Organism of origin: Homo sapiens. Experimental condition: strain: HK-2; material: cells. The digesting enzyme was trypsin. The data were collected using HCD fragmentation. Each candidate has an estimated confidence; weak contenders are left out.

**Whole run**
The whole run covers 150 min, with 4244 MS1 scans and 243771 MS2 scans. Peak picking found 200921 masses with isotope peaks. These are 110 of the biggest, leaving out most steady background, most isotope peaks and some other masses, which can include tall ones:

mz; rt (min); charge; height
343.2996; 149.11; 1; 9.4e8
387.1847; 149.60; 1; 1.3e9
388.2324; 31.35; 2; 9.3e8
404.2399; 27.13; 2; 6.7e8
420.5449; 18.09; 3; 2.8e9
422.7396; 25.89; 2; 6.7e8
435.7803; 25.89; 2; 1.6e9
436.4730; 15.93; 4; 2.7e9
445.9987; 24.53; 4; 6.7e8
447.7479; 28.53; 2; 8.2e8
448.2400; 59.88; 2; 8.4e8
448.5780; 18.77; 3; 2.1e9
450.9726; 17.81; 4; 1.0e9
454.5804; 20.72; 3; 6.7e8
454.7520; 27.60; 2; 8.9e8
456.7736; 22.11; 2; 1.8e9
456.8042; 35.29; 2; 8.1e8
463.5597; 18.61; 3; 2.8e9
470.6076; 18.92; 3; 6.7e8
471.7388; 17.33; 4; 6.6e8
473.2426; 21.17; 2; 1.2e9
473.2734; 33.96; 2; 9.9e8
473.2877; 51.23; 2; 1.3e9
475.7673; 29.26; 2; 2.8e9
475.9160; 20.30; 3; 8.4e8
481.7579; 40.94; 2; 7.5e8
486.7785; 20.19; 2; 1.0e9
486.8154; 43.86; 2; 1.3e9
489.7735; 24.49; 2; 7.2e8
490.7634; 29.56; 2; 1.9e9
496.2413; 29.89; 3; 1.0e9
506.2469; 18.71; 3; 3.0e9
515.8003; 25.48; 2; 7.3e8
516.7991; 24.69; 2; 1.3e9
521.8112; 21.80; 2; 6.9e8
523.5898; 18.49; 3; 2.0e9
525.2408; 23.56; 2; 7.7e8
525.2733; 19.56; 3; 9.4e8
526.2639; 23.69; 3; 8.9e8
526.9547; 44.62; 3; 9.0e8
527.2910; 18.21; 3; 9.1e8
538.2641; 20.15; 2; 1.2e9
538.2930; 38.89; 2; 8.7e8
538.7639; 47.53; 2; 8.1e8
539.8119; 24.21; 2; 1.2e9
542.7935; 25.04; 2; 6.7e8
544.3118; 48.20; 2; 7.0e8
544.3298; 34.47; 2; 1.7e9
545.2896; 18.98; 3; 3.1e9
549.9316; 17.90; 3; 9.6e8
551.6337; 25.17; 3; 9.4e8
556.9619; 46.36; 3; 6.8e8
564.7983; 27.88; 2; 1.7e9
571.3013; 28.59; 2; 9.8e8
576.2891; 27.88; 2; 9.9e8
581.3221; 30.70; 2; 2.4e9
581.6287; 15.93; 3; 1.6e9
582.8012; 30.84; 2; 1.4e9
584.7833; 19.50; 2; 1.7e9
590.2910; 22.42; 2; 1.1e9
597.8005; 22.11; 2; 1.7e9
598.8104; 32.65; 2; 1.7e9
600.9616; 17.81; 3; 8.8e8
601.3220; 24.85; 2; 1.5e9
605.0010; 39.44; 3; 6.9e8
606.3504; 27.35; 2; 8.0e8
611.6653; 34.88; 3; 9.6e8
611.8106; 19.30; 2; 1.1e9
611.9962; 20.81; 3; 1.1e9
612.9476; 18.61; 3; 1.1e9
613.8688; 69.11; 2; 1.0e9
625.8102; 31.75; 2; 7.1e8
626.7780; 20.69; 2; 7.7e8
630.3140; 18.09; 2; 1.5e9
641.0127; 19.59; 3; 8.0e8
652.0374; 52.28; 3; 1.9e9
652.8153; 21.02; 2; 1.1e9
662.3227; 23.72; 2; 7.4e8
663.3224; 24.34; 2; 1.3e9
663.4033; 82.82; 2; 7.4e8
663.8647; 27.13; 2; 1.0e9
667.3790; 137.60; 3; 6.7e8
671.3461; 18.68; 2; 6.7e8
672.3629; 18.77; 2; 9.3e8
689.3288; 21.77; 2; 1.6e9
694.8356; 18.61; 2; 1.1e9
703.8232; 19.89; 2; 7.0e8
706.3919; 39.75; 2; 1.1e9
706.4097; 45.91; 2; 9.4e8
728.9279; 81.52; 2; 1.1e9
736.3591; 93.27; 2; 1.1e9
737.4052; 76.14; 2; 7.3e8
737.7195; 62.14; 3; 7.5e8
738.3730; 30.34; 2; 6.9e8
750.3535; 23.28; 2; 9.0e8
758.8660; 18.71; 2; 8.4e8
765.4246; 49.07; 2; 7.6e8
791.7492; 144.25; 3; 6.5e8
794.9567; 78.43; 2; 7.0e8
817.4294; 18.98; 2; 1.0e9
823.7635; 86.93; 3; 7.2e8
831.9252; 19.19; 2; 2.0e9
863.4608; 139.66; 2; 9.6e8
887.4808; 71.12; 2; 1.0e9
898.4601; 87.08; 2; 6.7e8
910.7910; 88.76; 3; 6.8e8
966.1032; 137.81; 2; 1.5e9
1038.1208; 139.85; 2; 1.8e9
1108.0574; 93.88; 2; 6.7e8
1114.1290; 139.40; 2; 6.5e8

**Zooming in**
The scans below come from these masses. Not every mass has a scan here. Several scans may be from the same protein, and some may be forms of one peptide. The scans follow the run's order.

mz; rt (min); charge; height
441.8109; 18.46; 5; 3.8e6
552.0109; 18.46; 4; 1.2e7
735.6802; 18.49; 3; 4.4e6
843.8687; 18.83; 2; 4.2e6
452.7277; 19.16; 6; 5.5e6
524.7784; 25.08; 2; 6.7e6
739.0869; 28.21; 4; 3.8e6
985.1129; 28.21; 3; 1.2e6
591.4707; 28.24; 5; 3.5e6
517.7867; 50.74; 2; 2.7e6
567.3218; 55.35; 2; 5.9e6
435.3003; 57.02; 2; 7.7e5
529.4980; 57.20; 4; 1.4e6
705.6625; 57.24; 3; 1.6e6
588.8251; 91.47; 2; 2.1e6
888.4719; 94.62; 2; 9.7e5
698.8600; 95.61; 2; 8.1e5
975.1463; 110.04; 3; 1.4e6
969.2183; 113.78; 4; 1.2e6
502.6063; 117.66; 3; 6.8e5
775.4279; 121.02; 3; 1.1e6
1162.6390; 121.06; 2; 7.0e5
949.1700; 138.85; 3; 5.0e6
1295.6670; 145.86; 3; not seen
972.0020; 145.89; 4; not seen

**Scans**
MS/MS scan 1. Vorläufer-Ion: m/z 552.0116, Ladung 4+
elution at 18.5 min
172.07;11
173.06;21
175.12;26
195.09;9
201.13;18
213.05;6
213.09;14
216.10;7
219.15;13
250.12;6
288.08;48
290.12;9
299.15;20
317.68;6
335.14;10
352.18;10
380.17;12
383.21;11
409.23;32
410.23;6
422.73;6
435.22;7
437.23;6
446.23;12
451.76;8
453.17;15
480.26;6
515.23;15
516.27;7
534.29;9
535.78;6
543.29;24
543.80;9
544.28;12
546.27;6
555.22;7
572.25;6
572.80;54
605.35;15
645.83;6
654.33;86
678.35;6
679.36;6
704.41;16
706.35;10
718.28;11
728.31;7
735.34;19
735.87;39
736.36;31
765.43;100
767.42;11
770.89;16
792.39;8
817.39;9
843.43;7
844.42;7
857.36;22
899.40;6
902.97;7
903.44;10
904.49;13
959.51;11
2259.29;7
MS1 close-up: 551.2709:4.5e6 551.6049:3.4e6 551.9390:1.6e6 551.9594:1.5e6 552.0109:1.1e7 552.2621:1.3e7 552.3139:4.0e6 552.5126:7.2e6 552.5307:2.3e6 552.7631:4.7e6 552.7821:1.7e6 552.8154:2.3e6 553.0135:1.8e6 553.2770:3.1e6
Peptide call: DGDIGNYYYGQGHPMKPHR, 0.99
Protein: Histone deacetylase 2 (HDAC2, Q92769)
Peak assignments:
* 765.43 = y6
* 654.33 = y11++
* 572.80 = y10++
* 288.08 = b3
* 735.87 = y12++
* 409.23 = y3
* 175.12 = y1
* 173.06 = b2
* 380.17 = internal-GQGH
* 544.28 = y9++
* 959.51 = y8
* 718.28 = b7-NH3
* 383.21 = y6++
* 172.07 = internal-GN
* 195.09 = internal-GH
* 817.39 = y13++
* 451.76 = y7++
* 572.25 = b6
* 645.83 = y11-NH3++
* 480.26 = y8++
* 535.78 = y9-NH3++

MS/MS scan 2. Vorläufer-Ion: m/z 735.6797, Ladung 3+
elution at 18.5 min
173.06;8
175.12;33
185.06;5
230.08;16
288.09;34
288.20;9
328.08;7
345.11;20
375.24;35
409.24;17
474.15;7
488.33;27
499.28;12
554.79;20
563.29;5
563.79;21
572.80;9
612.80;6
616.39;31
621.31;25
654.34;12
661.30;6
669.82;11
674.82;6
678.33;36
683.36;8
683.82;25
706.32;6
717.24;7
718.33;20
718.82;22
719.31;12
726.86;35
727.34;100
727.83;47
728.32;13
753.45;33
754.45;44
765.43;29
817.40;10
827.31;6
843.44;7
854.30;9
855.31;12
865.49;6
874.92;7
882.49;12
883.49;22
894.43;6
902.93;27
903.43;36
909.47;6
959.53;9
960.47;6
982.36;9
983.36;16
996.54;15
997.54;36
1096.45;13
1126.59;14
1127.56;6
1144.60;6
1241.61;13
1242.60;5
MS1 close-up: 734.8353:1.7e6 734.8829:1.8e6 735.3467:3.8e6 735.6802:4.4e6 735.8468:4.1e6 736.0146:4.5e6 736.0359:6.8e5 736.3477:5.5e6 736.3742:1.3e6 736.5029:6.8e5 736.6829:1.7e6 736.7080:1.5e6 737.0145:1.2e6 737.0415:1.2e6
The same neutral mass as scan 1, at another charge and at about the same time. Recurring here: scan 1's b2, b3, y1, y3, y6, y10++, y11++ and y13++.
Peptide call: DGDIGNYYYGQGHPMKPHR, 0.99
Protein: Histone deacetylase 2 (HDAC2, Q92769)
Peak assignments:
* 903.43 = y15++ M+1
* 678.33 = y17+++
* 288.09 = b3
* 175.12 = y1
* 765.43 = y6
* 902.93 = y15++
* 409.24 = y3
* 654.34 = y11++
* 817.40 = y13++
* 572.80 = y10++
* 173.06 = b2
* 1144.60 = y10
* 1127.56 = y10-NH3

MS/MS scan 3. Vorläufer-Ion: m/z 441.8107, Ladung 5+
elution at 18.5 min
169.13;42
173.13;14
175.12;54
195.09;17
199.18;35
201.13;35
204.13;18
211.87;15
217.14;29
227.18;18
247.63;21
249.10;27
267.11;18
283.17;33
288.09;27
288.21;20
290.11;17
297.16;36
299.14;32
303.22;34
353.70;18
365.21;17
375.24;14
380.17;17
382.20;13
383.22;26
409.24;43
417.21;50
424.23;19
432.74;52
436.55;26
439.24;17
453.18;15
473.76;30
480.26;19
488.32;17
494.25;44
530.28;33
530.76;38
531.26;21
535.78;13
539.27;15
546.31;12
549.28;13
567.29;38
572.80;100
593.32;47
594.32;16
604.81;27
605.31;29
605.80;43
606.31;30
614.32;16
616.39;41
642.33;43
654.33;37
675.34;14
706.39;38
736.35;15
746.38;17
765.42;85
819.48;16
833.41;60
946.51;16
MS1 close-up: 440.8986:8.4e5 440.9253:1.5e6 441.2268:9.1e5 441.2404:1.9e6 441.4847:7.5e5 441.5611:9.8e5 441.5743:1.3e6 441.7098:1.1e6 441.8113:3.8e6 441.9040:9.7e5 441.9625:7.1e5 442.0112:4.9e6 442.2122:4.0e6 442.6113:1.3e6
Same neutral mass as scan 2, in a different charge state and at about the same time. Recurring here: that scan's b3, y1, y3, y6, y10++ and y11++.
Peptide call: DGDIGNYYYGQGHPMKPHR, 0.90
Protein: Histone deacetylase 2 (HDAC2, Q92769)
Peak assignments:
* 572.80 = y10++
* 765.42 = y6
* 175.12 = y1
* 409.24 = y3
* 654.33 = y11++
* 288.09 = b3
* 383.22 = y6++
* 436.55 = y11+++
* 480.26 = y8++
* 380.17 = internal-GQGH
* 382.20 = y10+++
* 535.78 = y9-NH3++

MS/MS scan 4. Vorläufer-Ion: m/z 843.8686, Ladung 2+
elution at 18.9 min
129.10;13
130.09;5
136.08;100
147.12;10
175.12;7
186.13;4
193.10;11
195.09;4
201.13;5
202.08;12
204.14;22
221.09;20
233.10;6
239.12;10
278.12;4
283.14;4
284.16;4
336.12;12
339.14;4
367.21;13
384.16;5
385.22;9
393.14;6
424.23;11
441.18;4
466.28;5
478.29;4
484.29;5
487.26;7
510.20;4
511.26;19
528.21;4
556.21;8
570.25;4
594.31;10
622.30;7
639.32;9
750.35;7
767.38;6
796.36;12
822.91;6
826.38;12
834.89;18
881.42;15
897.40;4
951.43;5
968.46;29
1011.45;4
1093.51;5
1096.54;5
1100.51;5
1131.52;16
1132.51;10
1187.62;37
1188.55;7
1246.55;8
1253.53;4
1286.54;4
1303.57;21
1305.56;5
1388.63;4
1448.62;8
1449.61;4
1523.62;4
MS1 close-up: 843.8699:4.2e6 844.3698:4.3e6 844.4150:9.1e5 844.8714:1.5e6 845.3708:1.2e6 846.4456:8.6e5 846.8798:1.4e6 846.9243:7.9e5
Peptide call: SNMTNQNTPEYMEK, 0.75
Protein: Histone deacetylase 2 (HDAC2, Q92769), if the peptide is right
Peak assignments:
* 136.08 = imm(Y)
* 129.10 = y1-H2O
* 202.08 = b2
* 796.36 = y6
* 147.12 = y1
* 130.09 = y1-NH3
* 1011.45 = y8
* 570.25 = y4
* 1253.53 = y10
* 897.40 = y7

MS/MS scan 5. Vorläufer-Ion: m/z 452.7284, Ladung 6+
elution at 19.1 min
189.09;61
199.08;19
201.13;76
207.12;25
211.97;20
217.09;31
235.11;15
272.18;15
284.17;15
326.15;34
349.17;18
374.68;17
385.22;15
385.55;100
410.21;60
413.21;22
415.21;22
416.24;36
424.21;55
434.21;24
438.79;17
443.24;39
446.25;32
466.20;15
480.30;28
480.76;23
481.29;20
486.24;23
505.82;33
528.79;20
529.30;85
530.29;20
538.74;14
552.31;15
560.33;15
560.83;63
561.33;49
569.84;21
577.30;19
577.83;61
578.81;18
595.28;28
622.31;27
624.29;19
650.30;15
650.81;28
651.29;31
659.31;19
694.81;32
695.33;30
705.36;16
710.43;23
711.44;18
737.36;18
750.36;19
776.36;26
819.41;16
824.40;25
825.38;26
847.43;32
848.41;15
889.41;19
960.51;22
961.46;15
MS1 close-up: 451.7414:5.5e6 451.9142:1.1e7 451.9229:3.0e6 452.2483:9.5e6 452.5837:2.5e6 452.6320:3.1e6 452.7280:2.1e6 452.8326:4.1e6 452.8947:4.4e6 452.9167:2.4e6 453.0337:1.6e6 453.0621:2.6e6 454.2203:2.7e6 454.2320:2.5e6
Peptide call: SLPSGSHQGPVIYAQLDHSGGHHSDK, 0.90
Protein: Myelin protein zero-like protein 1 (MPZL1, O95297)
Peak assignments:
* 201.13 = b2
* 595.28 = y11++
* 776.36 = y14++
* 824.40 = y15-NH3++
* 486.24 = y4
* 659.31 = y12++
* 349.17 = y3
* 650.30 = y12-H2O++
* 538.74 = y10++

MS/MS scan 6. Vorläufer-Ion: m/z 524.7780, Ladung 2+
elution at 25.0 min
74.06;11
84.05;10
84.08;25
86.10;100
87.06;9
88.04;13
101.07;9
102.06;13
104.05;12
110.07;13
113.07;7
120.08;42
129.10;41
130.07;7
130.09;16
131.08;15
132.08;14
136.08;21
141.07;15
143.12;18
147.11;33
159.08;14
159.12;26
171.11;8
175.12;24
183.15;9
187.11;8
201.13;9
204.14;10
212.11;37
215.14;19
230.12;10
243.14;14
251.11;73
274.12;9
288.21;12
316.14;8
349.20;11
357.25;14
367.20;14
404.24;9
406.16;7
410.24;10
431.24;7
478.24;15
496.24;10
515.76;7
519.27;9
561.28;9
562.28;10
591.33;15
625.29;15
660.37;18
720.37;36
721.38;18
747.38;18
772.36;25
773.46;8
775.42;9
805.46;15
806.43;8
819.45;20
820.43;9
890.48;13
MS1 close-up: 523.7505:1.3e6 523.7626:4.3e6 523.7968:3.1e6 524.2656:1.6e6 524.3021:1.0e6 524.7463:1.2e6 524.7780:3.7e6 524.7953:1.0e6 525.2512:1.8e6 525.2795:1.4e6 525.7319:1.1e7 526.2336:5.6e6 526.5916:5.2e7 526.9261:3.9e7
Peptide call: GTAVELEMAK, 0.99
Protein: Tropomodulin-3 (TMOD3, Q9NYL9)
Peak assignments:
* 86.10 = imm(L/I)
* 129.10 = y1-H2O
* 212.11 = b3-H2O
* 720.37 = y6
* 147.11 = y1
* 84.08 = imm(K-NH3)
* 819.45 = y7
* 130.09 = y1-NH3
* 478.24 = y4
* 141.07 = b2-H2O
* 131.08 = a2
* 591.33 = y5
* 159.08 = b2
* 102.06 = imm(E)
* 890.48 = y8
* 104.05 = imm(M)
* 74.06 = imm(T)
* 349.20 = y3
* 230.12 = b3
* 84.05 = imm(E-H2O)
* 201.13 = y2-NH3

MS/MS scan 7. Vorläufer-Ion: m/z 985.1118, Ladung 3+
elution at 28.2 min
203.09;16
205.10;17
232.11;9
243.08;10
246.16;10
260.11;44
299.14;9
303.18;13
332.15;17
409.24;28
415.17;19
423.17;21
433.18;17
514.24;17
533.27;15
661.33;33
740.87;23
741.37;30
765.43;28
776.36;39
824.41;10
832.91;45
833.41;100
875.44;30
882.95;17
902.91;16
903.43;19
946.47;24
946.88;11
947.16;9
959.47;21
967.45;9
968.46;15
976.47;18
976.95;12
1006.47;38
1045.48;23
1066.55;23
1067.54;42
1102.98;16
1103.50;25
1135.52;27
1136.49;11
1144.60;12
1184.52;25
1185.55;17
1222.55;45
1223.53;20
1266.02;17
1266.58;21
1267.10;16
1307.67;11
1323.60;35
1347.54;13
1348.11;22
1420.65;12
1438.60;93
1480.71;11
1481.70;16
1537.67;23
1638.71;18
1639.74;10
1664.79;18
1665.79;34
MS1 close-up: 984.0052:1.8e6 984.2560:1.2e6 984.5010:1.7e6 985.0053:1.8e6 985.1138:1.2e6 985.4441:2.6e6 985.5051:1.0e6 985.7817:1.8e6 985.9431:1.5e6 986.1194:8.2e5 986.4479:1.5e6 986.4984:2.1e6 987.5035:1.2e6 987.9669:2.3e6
Against scan 2, the neutral mass is about 748.30 Da heavier. The peaks in common include that scan's y3, y6, y10 and y15++.
Peptide call: VC(+57.02)YYYDGDIGNYYYGQGHPMKPHR, 0.90
Protein: Histone deacetylase 2 (HDAC2, Q92769)
Peak assignments:
* 260.11 = b2
* 765.43 = y6
* 409.24 = y3
* 1184.52 = y20++
* 1045.48 = y18++
* 423.17 = b3
* 959.47 = y16++
* 1102.98 = y19++
* 902.91 = y15++
* 1144.60 = y10
* 1307.67 = y11
* 232.11 = a2

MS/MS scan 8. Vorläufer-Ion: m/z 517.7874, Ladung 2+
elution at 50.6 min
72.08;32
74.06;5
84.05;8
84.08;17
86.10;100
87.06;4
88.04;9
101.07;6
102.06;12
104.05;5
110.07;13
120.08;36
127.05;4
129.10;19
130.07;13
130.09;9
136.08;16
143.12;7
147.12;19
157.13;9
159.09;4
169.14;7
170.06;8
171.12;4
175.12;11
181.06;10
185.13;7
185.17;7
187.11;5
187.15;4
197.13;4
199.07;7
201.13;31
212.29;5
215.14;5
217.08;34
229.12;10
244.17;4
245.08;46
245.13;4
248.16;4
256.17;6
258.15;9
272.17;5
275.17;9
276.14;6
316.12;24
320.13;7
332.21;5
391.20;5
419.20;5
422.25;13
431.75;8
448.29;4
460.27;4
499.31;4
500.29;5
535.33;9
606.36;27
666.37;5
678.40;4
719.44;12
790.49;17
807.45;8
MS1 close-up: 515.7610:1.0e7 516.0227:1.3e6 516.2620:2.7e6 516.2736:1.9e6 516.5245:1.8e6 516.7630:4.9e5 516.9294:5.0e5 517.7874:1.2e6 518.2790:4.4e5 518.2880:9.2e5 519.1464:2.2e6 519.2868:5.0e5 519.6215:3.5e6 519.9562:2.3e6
Peptide call: DEAIALFQK, 0.99
Protein: Valine--tRNA ligase (VARS1, P26640)
Peak assignments:
* 86.10 = imm(L/I)
* 245.08 = b2
* 120.08 = imm(F)
* 217.08 = a2
* 606.36 = y5
* 316.12 = b3
* 147.12 = y1
* 129.10 = y1-H2O
* 84.08 = imm(K-NH3)
* 790.49 = y7
* 422.25 = y3
* 102.06 = imm(E)
* 535.33 = y4
* 157.13 = internal-AI-CO
* 275.17 = y2
* 258.15 = y2-NH3
* 88.04 = a1
* 130.09 = y1-NH3
* 84.05 = imm(E-H2O)
* 185.13 = internal-AI
* 101.07 = imm(Q)
* 256.17 = internal-AIA
* 460.27 = y8++

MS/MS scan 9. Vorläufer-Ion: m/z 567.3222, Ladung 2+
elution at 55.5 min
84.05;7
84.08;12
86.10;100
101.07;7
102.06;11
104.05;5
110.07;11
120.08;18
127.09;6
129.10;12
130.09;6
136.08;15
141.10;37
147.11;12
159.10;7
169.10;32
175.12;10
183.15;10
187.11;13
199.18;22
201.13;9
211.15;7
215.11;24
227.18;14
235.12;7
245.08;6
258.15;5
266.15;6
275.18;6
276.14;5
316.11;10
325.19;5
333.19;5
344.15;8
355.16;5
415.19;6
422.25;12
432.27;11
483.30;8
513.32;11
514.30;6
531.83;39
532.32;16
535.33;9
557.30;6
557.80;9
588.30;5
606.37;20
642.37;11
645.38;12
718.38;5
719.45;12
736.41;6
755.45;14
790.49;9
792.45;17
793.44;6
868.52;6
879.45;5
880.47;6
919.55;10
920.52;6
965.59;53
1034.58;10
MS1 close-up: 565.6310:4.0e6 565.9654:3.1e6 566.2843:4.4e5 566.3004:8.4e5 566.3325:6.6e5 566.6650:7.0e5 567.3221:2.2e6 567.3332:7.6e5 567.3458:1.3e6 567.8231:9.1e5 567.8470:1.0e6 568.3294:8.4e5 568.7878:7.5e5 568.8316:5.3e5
Relative to scan 8, the neutral mass is about 99.07 Da heavier. Shared peaks include that scan's y1, y2, y3, y4, y5 and y7. Moved by the same mass: scan 8's b2 to 344.15 (b3 here), b3 to 415.19 (b4 here).
Peptide call: VDEAIALFQK, 0.99
Protein: Valine--tRNA ligase (VARS1, P26640)
Peak assignments:
* 86.10 = imm(L/I)
* 215.11 = b2
* 606.37 = y5
* 120.08 = imm(F)
* 187.11 = a2
* 719.45 = y6
* 129.10 = y1-H2O
* 422.25 = y3
* 84.08 = imm(K-NH3)
* 147.11 = y1
* 102.06 = imm(E)
* 919.55 = y8
* 1034.58 = y9
* 535.33 = y4
* 790.49 = y7
* 344.15 = b3
* 101.07 = imm(Q)
* 84.05 = imm(E-H2O)
* 275.18 = y2
* 130.09 = y1-NH3
* 415.19 = b4
* 258.15 = y2-NH3

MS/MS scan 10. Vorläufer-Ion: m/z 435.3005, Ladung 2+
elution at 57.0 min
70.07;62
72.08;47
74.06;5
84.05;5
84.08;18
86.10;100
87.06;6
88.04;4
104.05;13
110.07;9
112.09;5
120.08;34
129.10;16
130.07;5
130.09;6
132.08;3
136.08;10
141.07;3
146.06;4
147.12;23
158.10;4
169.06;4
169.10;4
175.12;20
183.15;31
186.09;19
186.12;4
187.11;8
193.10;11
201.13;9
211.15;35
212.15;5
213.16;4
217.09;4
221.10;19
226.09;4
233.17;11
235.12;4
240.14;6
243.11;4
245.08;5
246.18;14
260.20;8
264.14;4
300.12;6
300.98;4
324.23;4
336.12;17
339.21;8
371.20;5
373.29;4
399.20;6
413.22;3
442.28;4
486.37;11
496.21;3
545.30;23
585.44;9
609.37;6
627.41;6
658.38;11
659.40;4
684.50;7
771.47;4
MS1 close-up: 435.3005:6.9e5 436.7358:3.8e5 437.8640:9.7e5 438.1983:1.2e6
Peptide call: ANVVLLLK, 0.95
Protein: Pre-mRNA-splicing factor ATP-dependent RNA helicase PRP16 (DHX38, Q92620)
Peak assignments:
* 86.10 = imm(L/I)
* 72.08 = imm(V)
* 147.12 = y1
* 186.09 = b2
* 84.08 = imm(K-NH3)
* 129.10 = y1-H2O
* 486.37 = y4
* 585.44 = y5
* 260.20 = y2
* 130.09 = y1-NH3
* 87.06 = imm(N)
* 158.10 = a2
* 373.29 = y3
* 169.06 = b2-NH3

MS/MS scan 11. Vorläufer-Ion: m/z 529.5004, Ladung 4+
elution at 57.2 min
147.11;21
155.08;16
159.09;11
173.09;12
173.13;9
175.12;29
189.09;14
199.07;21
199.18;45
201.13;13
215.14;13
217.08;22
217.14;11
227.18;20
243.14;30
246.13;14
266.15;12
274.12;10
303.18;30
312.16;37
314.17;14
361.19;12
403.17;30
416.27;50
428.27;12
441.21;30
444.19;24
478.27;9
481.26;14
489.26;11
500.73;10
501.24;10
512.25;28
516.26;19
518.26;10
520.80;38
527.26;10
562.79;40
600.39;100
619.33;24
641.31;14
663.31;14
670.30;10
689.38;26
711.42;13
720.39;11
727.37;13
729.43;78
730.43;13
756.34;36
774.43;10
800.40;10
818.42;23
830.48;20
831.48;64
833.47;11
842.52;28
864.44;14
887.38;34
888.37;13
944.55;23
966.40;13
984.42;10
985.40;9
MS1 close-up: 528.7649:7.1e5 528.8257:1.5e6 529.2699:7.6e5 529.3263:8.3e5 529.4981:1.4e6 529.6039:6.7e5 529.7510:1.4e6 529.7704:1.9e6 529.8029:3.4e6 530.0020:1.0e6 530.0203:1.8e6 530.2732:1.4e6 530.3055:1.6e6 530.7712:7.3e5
Peptide call: EADLDHYSAIIMDEAHER, 0.90
Protein: Pre-mRNA-splicing factor ATP-dependent RNA helicase PRP16 (DHX38, Q92620)
Peak assignments:
* 756.34 = y6
* 887.38 = y7
* 175.12 = y1
* 512.25 = y4
* 444.19 = y7++
* 641.31 = y5
* 173.09 = a2
* 984.42 = b9-H2O
* 500.73 = y8++

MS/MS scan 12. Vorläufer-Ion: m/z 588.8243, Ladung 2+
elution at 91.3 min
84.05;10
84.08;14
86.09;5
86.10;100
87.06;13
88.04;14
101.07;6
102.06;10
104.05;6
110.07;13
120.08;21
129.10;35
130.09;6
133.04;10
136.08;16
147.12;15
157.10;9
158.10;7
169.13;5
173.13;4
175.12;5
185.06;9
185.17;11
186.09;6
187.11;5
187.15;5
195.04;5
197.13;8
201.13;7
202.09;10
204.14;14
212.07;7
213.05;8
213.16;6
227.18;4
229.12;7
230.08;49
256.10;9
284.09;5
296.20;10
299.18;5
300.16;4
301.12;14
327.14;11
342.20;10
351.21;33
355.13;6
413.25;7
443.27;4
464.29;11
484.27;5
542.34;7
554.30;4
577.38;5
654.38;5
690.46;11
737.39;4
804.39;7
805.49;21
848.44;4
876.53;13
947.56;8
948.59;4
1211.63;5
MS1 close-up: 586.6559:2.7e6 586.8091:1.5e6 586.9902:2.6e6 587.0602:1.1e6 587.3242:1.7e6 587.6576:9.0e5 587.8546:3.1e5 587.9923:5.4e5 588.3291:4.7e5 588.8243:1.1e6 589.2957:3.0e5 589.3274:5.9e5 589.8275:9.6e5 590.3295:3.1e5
Peptide call: DNAADLLIFGK, 0.99
Protein: Sorting nexin-8 (SNX8, Q9Y5X2)
Peak assignments:
* 86.10 = imm(L/I)
* 230.08 = b2
* 129.10 = y1-H2O
* 351.21 = y3
* 805.49 = y7
* 120.08 = imm(F)
* 147.12 = y1
* 84.08 = imm(K-NH3)
* 204.14 = y2
* 301.12 = b3
* 88.04 = a1
* 876.53 = y8
* 87.06 = imm(N)
* 690.46 = y6
* 464.29 = y4
* 342.20 = internal-DLL
* 202.09 = a2
* 947.56 = y9
* 213.05 = b2-NH3
* 212.07 = b2-H2O
* 158.10 = internal-NA-CO
* 413.25 = internal-ADLL
* 186.09 = internal-NA
* 130.09 = y1-NH3
* 355.13 = b4-NH3
* 577.38 = y5
* 284.09 = b3-NH3
* 187.11 = y2-NH3
* 300.16 = internal-ADL

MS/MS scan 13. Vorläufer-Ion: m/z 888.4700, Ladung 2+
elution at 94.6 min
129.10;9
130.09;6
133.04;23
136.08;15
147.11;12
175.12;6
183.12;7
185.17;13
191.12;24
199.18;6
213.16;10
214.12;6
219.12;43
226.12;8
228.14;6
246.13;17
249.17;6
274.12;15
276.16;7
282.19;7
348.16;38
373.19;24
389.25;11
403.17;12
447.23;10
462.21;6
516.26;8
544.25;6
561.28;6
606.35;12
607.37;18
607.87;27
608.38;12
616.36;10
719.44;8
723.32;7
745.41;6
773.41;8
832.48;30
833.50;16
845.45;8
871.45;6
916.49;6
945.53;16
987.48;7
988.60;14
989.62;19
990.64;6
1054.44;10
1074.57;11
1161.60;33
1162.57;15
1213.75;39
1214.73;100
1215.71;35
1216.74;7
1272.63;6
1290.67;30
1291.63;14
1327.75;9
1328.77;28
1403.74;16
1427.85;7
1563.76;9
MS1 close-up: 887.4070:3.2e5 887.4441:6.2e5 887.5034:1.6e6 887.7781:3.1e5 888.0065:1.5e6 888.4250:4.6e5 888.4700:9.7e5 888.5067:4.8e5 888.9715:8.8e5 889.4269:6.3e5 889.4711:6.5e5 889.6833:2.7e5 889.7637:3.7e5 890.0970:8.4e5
Peptide call: VLC(+57.02)LESEISENILEK, 0.99
Protein: Protein SCAF11 (SCAF11, Q99590)
Peak assignments:
* 1161.60 = y10
* 1290.67 = y11
* 373.19 = b3
* 133.04 = imm(C(cam))
* 1403.74 = y12
* 945.53 = y8
* 185.17 = a2
* 147.11 = y1
* 389.25 = y3
* 1074.57 = y9
* 213.16 = b2
* 616.36 = y5
* 1563.76 = y13
* 129.10 = y1-H2O
* 276.16 = y2
* 1272.63 = y11-H2O
* 745.41 = y6
* 130.09 = y1-NH3

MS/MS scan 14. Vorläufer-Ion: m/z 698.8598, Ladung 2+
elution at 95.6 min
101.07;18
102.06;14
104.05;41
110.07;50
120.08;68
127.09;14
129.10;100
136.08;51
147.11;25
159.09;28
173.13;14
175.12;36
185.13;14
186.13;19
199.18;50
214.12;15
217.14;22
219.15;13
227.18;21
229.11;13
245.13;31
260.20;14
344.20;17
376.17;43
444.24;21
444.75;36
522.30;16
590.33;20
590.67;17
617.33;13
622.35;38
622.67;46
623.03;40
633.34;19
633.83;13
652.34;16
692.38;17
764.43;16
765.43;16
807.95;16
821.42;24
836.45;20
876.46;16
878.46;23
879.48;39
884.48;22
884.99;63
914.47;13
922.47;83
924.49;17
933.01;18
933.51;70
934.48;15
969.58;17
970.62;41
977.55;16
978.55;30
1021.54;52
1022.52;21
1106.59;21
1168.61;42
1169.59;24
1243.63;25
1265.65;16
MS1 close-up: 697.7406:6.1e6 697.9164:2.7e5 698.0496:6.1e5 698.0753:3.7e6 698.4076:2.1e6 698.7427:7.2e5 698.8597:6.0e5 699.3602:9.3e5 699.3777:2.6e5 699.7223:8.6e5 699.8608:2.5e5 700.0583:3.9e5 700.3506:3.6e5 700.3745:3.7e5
Peptide call: MPFVTEELFQR, 0.99
Protein: Valine--tRNA ligase (VARS1, P26640)
Peak assignments:
* 922.47 = y7
* 120.08 = imm(F)
* 1021.54 = y8
* 376.17 = b3
* 1168.61 = y9
* 104.05 = imm(M)
* 175.12 = y1
* 821.42 = y6
* 633.34 = y10++
* 101.07 = imm(Q)
* 344.20 = internal-PFV
* 692.38 = y5
* 1265.65 = y10
* 102.06 = imm(E)

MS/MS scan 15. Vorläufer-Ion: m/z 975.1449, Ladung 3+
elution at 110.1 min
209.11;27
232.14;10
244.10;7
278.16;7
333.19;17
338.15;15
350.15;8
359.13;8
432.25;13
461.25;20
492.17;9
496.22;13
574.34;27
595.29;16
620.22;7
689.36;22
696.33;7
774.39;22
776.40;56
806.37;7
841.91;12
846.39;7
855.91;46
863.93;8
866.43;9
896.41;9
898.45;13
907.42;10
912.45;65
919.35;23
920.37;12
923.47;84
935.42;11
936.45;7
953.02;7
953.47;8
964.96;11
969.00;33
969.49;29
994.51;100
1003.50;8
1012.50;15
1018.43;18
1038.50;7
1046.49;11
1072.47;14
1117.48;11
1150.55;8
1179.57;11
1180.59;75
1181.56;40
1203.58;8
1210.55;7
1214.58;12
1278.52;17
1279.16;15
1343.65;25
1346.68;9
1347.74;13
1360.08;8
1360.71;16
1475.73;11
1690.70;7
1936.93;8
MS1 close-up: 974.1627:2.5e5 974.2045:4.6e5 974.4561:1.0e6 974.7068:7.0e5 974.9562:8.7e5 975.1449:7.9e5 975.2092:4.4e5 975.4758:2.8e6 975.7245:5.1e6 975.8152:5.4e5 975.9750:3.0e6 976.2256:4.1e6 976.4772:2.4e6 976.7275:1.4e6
Peptide call: GPEGPQGPPGHQGPPGPDEC(+57.02)EILDIIMK via the M+1 peak, 0.30
Protein: Collagen alpha-1(VI) chain (COL6A1, P12109), if the peptide is right
Peak assignments:
* 1475.73 = y12
* 1150.55 = y21++
* 863.93 = y15++
* 278.16 = y2

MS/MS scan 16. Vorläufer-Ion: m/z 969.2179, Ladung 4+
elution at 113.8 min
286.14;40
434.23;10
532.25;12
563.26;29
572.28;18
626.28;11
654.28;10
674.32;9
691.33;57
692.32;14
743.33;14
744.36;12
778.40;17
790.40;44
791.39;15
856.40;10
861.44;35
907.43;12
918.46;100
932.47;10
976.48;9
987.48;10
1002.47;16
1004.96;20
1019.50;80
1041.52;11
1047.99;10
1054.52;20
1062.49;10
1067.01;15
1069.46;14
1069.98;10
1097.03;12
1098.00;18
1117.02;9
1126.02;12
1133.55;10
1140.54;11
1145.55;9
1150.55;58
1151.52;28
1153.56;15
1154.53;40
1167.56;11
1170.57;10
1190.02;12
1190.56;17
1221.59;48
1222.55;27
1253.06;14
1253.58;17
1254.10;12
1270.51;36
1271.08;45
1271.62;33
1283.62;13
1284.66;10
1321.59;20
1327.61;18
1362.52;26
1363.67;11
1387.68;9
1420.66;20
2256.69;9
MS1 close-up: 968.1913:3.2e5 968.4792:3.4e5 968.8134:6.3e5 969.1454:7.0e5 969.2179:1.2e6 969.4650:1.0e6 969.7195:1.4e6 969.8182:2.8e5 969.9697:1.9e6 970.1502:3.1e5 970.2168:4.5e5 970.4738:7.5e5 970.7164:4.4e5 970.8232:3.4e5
Peptide call: TMIGEPMNFVHLTHIGSGEMGAGDGLAMTGAVQEQMR, 0.90
Protein: CDC42 small effector protein 1 (CDC42SE1, Q9NRR8)
Peak assignments:
* 918.46 = y8
* 1019.50 = y9
* 1150.55 = y10
* 691.33 = y5
* 1221.59 = y11
* 790.40 = y6
* 286.14 = internal-DGL
* 861.44 = y7
* 563.26 = y4
* 1004.96 = y20++
* 1002.47 = y9-NH3
* 532.25 = b5
* 434.23 = y3
* 1133.55 = y23++

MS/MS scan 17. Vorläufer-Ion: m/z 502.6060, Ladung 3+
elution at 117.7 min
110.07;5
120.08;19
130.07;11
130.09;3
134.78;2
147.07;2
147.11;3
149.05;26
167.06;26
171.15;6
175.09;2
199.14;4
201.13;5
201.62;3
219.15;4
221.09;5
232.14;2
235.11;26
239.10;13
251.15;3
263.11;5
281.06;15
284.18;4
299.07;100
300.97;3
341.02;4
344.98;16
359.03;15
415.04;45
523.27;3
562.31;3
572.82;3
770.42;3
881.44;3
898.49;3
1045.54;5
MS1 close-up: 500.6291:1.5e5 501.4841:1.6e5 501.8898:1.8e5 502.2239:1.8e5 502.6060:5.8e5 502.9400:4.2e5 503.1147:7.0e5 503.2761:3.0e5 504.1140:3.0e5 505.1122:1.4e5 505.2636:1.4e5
Peptide call: DFVVFQEMLLHK, 0.85
Protein: Sorting nexin-8 (SNX8, Q9Y5X2)
Peak assignments:
* 235.11 = a2
* 120.08 = imm(F)
* 263.11 = b2
* 1045.54 = y8
* 110.07 = imm(H)
* 284.18 = y2
* 898.49 = y7
* 147.11 = y1
* 523.27 = y8++
* 881.44 = y7-NH3
* 770.42 = y6
* 572.82 = y9++
* 130.09 = y1-NH3

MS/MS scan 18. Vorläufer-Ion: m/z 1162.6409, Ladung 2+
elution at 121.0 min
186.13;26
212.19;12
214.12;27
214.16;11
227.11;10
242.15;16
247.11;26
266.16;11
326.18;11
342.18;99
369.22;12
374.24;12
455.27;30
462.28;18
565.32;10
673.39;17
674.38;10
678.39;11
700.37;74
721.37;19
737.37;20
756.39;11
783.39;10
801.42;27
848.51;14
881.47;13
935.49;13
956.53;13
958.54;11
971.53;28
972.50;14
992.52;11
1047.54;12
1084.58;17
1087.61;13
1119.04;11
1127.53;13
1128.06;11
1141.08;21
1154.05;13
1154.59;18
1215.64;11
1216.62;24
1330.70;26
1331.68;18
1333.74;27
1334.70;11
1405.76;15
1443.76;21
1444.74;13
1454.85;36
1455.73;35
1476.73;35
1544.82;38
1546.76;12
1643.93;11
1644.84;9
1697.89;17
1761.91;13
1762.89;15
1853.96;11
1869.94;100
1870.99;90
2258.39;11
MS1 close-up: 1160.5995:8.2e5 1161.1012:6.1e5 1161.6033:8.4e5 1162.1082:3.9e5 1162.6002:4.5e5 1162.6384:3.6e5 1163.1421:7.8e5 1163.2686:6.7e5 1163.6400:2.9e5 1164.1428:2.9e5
Peptide call: NVQLPEVTINEETALAEVNLK, 0.99
Protein: Exosome complex component RRP43 (EXOSC8, Q96B26)
Peak assignments:
* 1869.94 = y17
* 342.18 = b3
* 1544.82 = y14
* 455.27 = b4
* 214.12 = b2
* 1330.70 = y12
* 186.13 = a2
* 1216.62 = y11
* 1443.76 = y13
* 673.39 = y6
* 935.49 = y17++
* 881.47 = b8
* 1087.61 = y10
* 1047.54 = y19-NH3++
* 374.24 = y3
* 958.54 = y9

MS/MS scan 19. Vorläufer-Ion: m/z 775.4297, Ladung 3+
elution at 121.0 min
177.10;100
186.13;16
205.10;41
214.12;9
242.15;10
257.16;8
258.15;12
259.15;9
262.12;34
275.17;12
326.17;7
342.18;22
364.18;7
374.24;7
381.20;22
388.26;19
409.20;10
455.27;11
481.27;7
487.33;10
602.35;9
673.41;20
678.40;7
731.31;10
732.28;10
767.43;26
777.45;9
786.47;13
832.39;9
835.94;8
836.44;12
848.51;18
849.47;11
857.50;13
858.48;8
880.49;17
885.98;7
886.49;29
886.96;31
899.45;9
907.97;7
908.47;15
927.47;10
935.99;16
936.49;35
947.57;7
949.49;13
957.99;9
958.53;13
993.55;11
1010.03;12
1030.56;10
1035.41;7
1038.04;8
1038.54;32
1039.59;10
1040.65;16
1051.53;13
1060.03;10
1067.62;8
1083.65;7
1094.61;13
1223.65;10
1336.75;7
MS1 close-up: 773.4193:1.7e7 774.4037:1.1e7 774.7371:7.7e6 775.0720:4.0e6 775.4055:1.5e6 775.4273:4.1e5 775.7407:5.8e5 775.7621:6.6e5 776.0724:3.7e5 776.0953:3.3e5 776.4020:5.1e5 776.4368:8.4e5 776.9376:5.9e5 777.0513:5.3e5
Same neutral mass as scan 18, at another charge and at about the same time. Recurring here: scan 18's b2, b3, b4 and y3.
Peptide call: NVQLPEVTINEETALAEVNLK, 0.90
Protein: Exosome complex component RRP43 (EXOSC8, Q96B26)
Peak assignments:
* 886.96 = y16++
* 342.18 = b3
* 186.13 = a2
* 786.47 = y7
* 857.50 = y8
* 455.27 = b4
* 602.35 = y5
* 214.12 = b2
* 374.24 = y3

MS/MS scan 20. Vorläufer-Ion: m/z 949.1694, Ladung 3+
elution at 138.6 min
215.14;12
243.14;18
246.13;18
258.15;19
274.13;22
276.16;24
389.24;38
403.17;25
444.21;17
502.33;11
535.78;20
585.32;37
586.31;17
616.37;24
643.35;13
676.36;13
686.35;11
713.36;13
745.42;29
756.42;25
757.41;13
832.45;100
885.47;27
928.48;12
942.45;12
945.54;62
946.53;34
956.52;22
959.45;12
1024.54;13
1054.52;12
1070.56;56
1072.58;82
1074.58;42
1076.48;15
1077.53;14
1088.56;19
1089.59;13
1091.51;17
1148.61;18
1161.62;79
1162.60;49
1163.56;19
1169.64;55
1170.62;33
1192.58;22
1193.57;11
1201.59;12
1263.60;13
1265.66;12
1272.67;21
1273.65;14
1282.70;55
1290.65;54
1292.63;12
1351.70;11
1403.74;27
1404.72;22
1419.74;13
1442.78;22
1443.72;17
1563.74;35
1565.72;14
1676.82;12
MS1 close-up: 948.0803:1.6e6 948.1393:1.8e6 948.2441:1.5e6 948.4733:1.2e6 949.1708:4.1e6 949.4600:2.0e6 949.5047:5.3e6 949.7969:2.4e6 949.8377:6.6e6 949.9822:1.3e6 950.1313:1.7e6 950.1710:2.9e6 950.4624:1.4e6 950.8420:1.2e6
Compared with scan 13, the neutral mass is about 1069.56 Da heavier. Shared peaks include scan 13's y3, y6, y8, y9, y10, y11, y12 and y13. Moved by the same mass: scan 13's b2 to 1282.70 (b12 here).
Peptide call: KLENTGIEANVLC(+57.02)LESEISENILEK, 0.99
Protein: Protein SCAF11 (SCAF11, Q99590)
Peak assignments:
* 832.45 = y7
* 1161.62 = y10
* 945.54 = y8
* 1070.56 = b10
* 1169.64 = b11
* 1282.70 = b12
* 1290.65 = y11
* 1074.58 = y9
* 389.24 = y3
* 585.32 = b11++
* 1563.74 = y13
* 745.42 = y6
* 885.47 = b8
* 1403.74 = y12
* 403.17 = internal-C(+57.02)LE
* 756.42 = b7
* 616.37 = y5
* 276.16 = y2
* 956.52 = b9
* 274.13 = internal-LC(+57.02)
* 535.78 = b10++
* 258.15 = y2-H2O
* 1163.56 = b21-H2O++
* 246.13 = internal-LC(+57.02)-CO
* 243.14 = b4++
* 586.31 = b5
* 444.21 = internal-ISEN
* 1273.65 = y11-NH3
* 713.36 = b13-NH3++
* 643.35 = b6
* 1265.66 = b12-NH3
* 942.45 = b17-NH3++
* 1676.82 = y14
* 928.48 = y8-NH3
* 502.33 = y4

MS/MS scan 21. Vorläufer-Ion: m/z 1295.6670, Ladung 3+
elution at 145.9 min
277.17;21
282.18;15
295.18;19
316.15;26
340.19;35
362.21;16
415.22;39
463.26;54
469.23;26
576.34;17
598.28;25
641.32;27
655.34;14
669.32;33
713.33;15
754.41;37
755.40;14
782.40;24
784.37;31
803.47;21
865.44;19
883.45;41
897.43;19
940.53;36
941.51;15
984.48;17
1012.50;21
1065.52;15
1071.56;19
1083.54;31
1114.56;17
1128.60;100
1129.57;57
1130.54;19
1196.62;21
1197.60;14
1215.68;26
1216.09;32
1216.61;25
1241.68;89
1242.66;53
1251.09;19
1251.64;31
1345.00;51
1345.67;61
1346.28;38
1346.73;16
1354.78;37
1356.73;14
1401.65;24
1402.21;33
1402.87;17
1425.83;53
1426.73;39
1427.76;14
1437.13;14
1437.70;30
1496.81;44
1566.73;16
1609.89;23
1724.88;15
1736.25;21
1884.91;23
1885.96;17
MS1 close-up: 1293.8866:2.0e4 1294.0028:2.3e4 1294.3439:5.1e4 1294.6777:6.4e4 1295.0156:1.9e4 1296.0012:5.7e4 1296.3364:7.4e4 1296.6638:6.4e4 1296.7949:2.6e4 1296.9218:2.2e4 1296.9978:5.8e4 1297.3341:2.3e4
Peptide call: VSLDPELEEALTSASDTELC(+57.02)DLAAILGMHNLITNTK, 0.99
Protein: Tropomodulin-3 (TMOD3, Q9NYL9)
Peak assignments:
* 1128.60 = y10
* 1241.68 = y11
* 463.26 = y4
* 883.45 = b8
* 415.22 = b4
* 754.41 = b7
* 1354.78 = y12
* 940.53 = y8
* 340.19 = internal-PEL
* 669.32 = internal-PELEEA
* 1083.54 = b10
* 641.32 = b6
* 469.23 = internal-PELE
* 316.15 = internal-SLD
* 598.28 = internal-PELEE
* 1884.91 = y35-NH3++
* 1012.50 = b9
* 803.47 = y7
* 1196.62 = b11
* 865.44 = b8-H2O
* 1071.56 = y9
* 576.34 = y5
* 362.21 = y3
* 282.18 = b3-H2O
* 1065.52 = b10-H2O

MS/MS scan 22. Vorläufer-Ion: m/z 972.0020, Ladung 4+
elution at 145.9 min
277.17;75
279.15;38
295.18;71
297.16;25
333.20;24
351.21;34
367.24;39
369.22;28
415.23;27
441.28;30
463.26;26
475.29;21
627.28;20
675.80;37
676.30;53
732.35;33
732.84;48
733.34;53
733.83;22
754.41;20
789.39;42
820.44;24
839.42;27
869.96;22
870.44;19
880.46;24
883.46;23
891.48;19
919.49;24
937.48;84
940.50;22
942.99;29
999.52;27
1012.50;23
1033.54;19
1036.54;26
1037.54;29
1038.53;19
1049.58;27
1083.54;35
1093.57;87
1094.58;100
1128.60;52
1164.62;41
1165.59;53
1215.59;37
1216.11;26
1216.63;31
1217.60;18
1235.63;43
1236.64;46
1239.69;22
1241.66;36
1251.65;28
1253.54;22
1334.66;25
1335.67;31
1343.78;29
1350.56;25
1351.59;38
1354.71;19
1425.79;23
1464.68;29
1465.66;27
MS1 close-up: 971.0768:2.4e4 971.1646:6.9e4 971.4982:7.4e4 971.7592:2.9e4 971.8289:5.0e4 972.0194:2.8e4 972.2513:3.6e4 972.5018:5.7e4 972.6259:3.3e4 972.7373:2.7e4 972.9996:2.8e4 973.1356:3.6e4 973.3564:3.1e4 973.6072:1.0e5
The same neutral mass as scan 21, at another charge and at about the same time. Shared peaks include scan 21's b7, b10, y10 and y11.
Peptide call: VSLDPELEEALTSASDTELC(+57.02)DLAAILGMHNLITNTK, 0.60
Protein: Tropomodulin-3 (TMOD3, Q9NYL9), if the peptide is right
Peak assignments:
* 1128.60 = y10
* 1215.59 = y22++
* 1241.66 = y11
* 1083.54 = b10
* 942.99 = y17++
* 999.52 = y18++
* 1425.79 = y13
* 754.41 = b7

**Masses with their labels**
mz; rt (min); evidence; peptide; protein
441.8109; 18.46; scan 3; DGDIGNYYYGQGHPMKPHR; HDAC2
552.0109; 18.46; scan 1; DGDIGNYYYGQGHPMKPHR; HDAC2
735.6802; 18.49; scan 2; DGDIGNYYYGQGHPMKPHR; HDAC2
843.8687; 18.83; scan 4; SNMTNQNTPEYMEK (uncertain); HDAC2, if the peptide is right
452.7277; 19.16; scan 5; SLPSGSHQGPVIYAQLDHSGGHHSDK; MPZL1
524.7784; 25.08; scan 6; GTAVELEMAK; TMOD3
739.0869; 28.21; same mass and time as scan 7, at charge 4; VC(+57.02)YYYDGDIGNYYYGQGHPMKPHR; HDAC2
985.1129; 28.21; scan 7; VC(+57.02)YYYDGDIGNYYYGQGHPMKPHR; HDAC2
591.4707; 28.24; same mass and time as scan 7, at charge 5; VC(+57.02)YYYDGDIGNYYYGQGHPMKPHR; HDAC2
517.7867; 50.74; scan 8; DEAIALFQK; VARS1
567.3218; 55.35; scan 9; VDEAIALFQK; VARS1
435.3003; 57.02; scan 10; ANVVLLLK; DHX38
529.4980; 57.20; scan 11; EADLDHYSAIIMDEAHER; DHX38
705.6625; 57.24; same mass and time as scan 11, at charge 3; EADLDHYSAIIMDEAHER; DHX38
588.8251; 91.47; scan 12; DNAADLLIFGK; SNX8
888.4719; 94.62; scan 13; VLC(+57.02)LESEISENILEK; SCAF11
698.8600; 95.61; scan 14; MPFVTEELFQR; VARS1
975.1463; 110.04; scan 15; GPEGPQGPPGHQGPPGPDEC(+57.02)EILDIIMK via the M+1 peak (only a guess); COL6A1, if the peptide is right
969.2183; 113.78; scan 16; TMIGEPMNFVHLTHIGSGEMGAGDGLAMTGAVQEQMR; CDC42SE1
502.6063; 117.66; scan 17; DFVVFQEMLLHK; SNX8
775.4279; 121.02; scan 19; NVQLPEVTINEETALAEVNLK; EXOSC8
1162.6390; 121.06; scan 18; NVQLPEVTINEETALAEVNLK; EXOSC8
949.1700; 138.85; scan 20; KLENTGIEANVLC(+57.02)LESEISENILEK; SCAF11
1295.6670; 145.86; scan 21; VSLDPELEEALTSASDTELC(+57.02)DLAAILGMHNLITNTK; TMOD3
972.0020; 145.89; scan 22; VSLDPELEEALTSASDTELC(+57.02)DLAAILGMHNLITNTK (uncertain); TMOD3, if the peptide is right

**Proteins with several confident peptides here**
- Scans 1, 2, 3 and 7: 2 peptides of Histone deacetylase 2 (HDAC2, Q92769). These scans cover residues 12-35 of its 488 residues. Scan 4 may belong here too.
- Scans 6 and 21: 2 peptides of Tropomodulin-3 (TMOD3, Q9NYL9). These scans cover residues 113-148 and 298-307 of its 352 residues. Scan 22 may belong here too.
- Scans 8, 9 and 14: 3 peptides of Valine--tRNA ligase (VARS1, P26640). These scans cover residues 1064-1074 and 1253-1262 of its 1264 residues.
- Scans 10 and 11: 2 peptides of Pre-mRNA-splicing factor ATP-dependent RNA helicase PRP16 (DHX38, Q92620). These scans cover residues 640-657 and 892-899 of its 1227 residues.
- Scans 12 and 17: 2 peptides of Sorting nexin-8 (SNX8, Q9Y5X2). These scans cover residues 112-123 and 248-258 of its 465 residues.
- Scans 13 and 20: 2 peptides of Protein SCAF11 (SCAF11, Q99590). These scans cover residues 494-518 of its 1463 residues.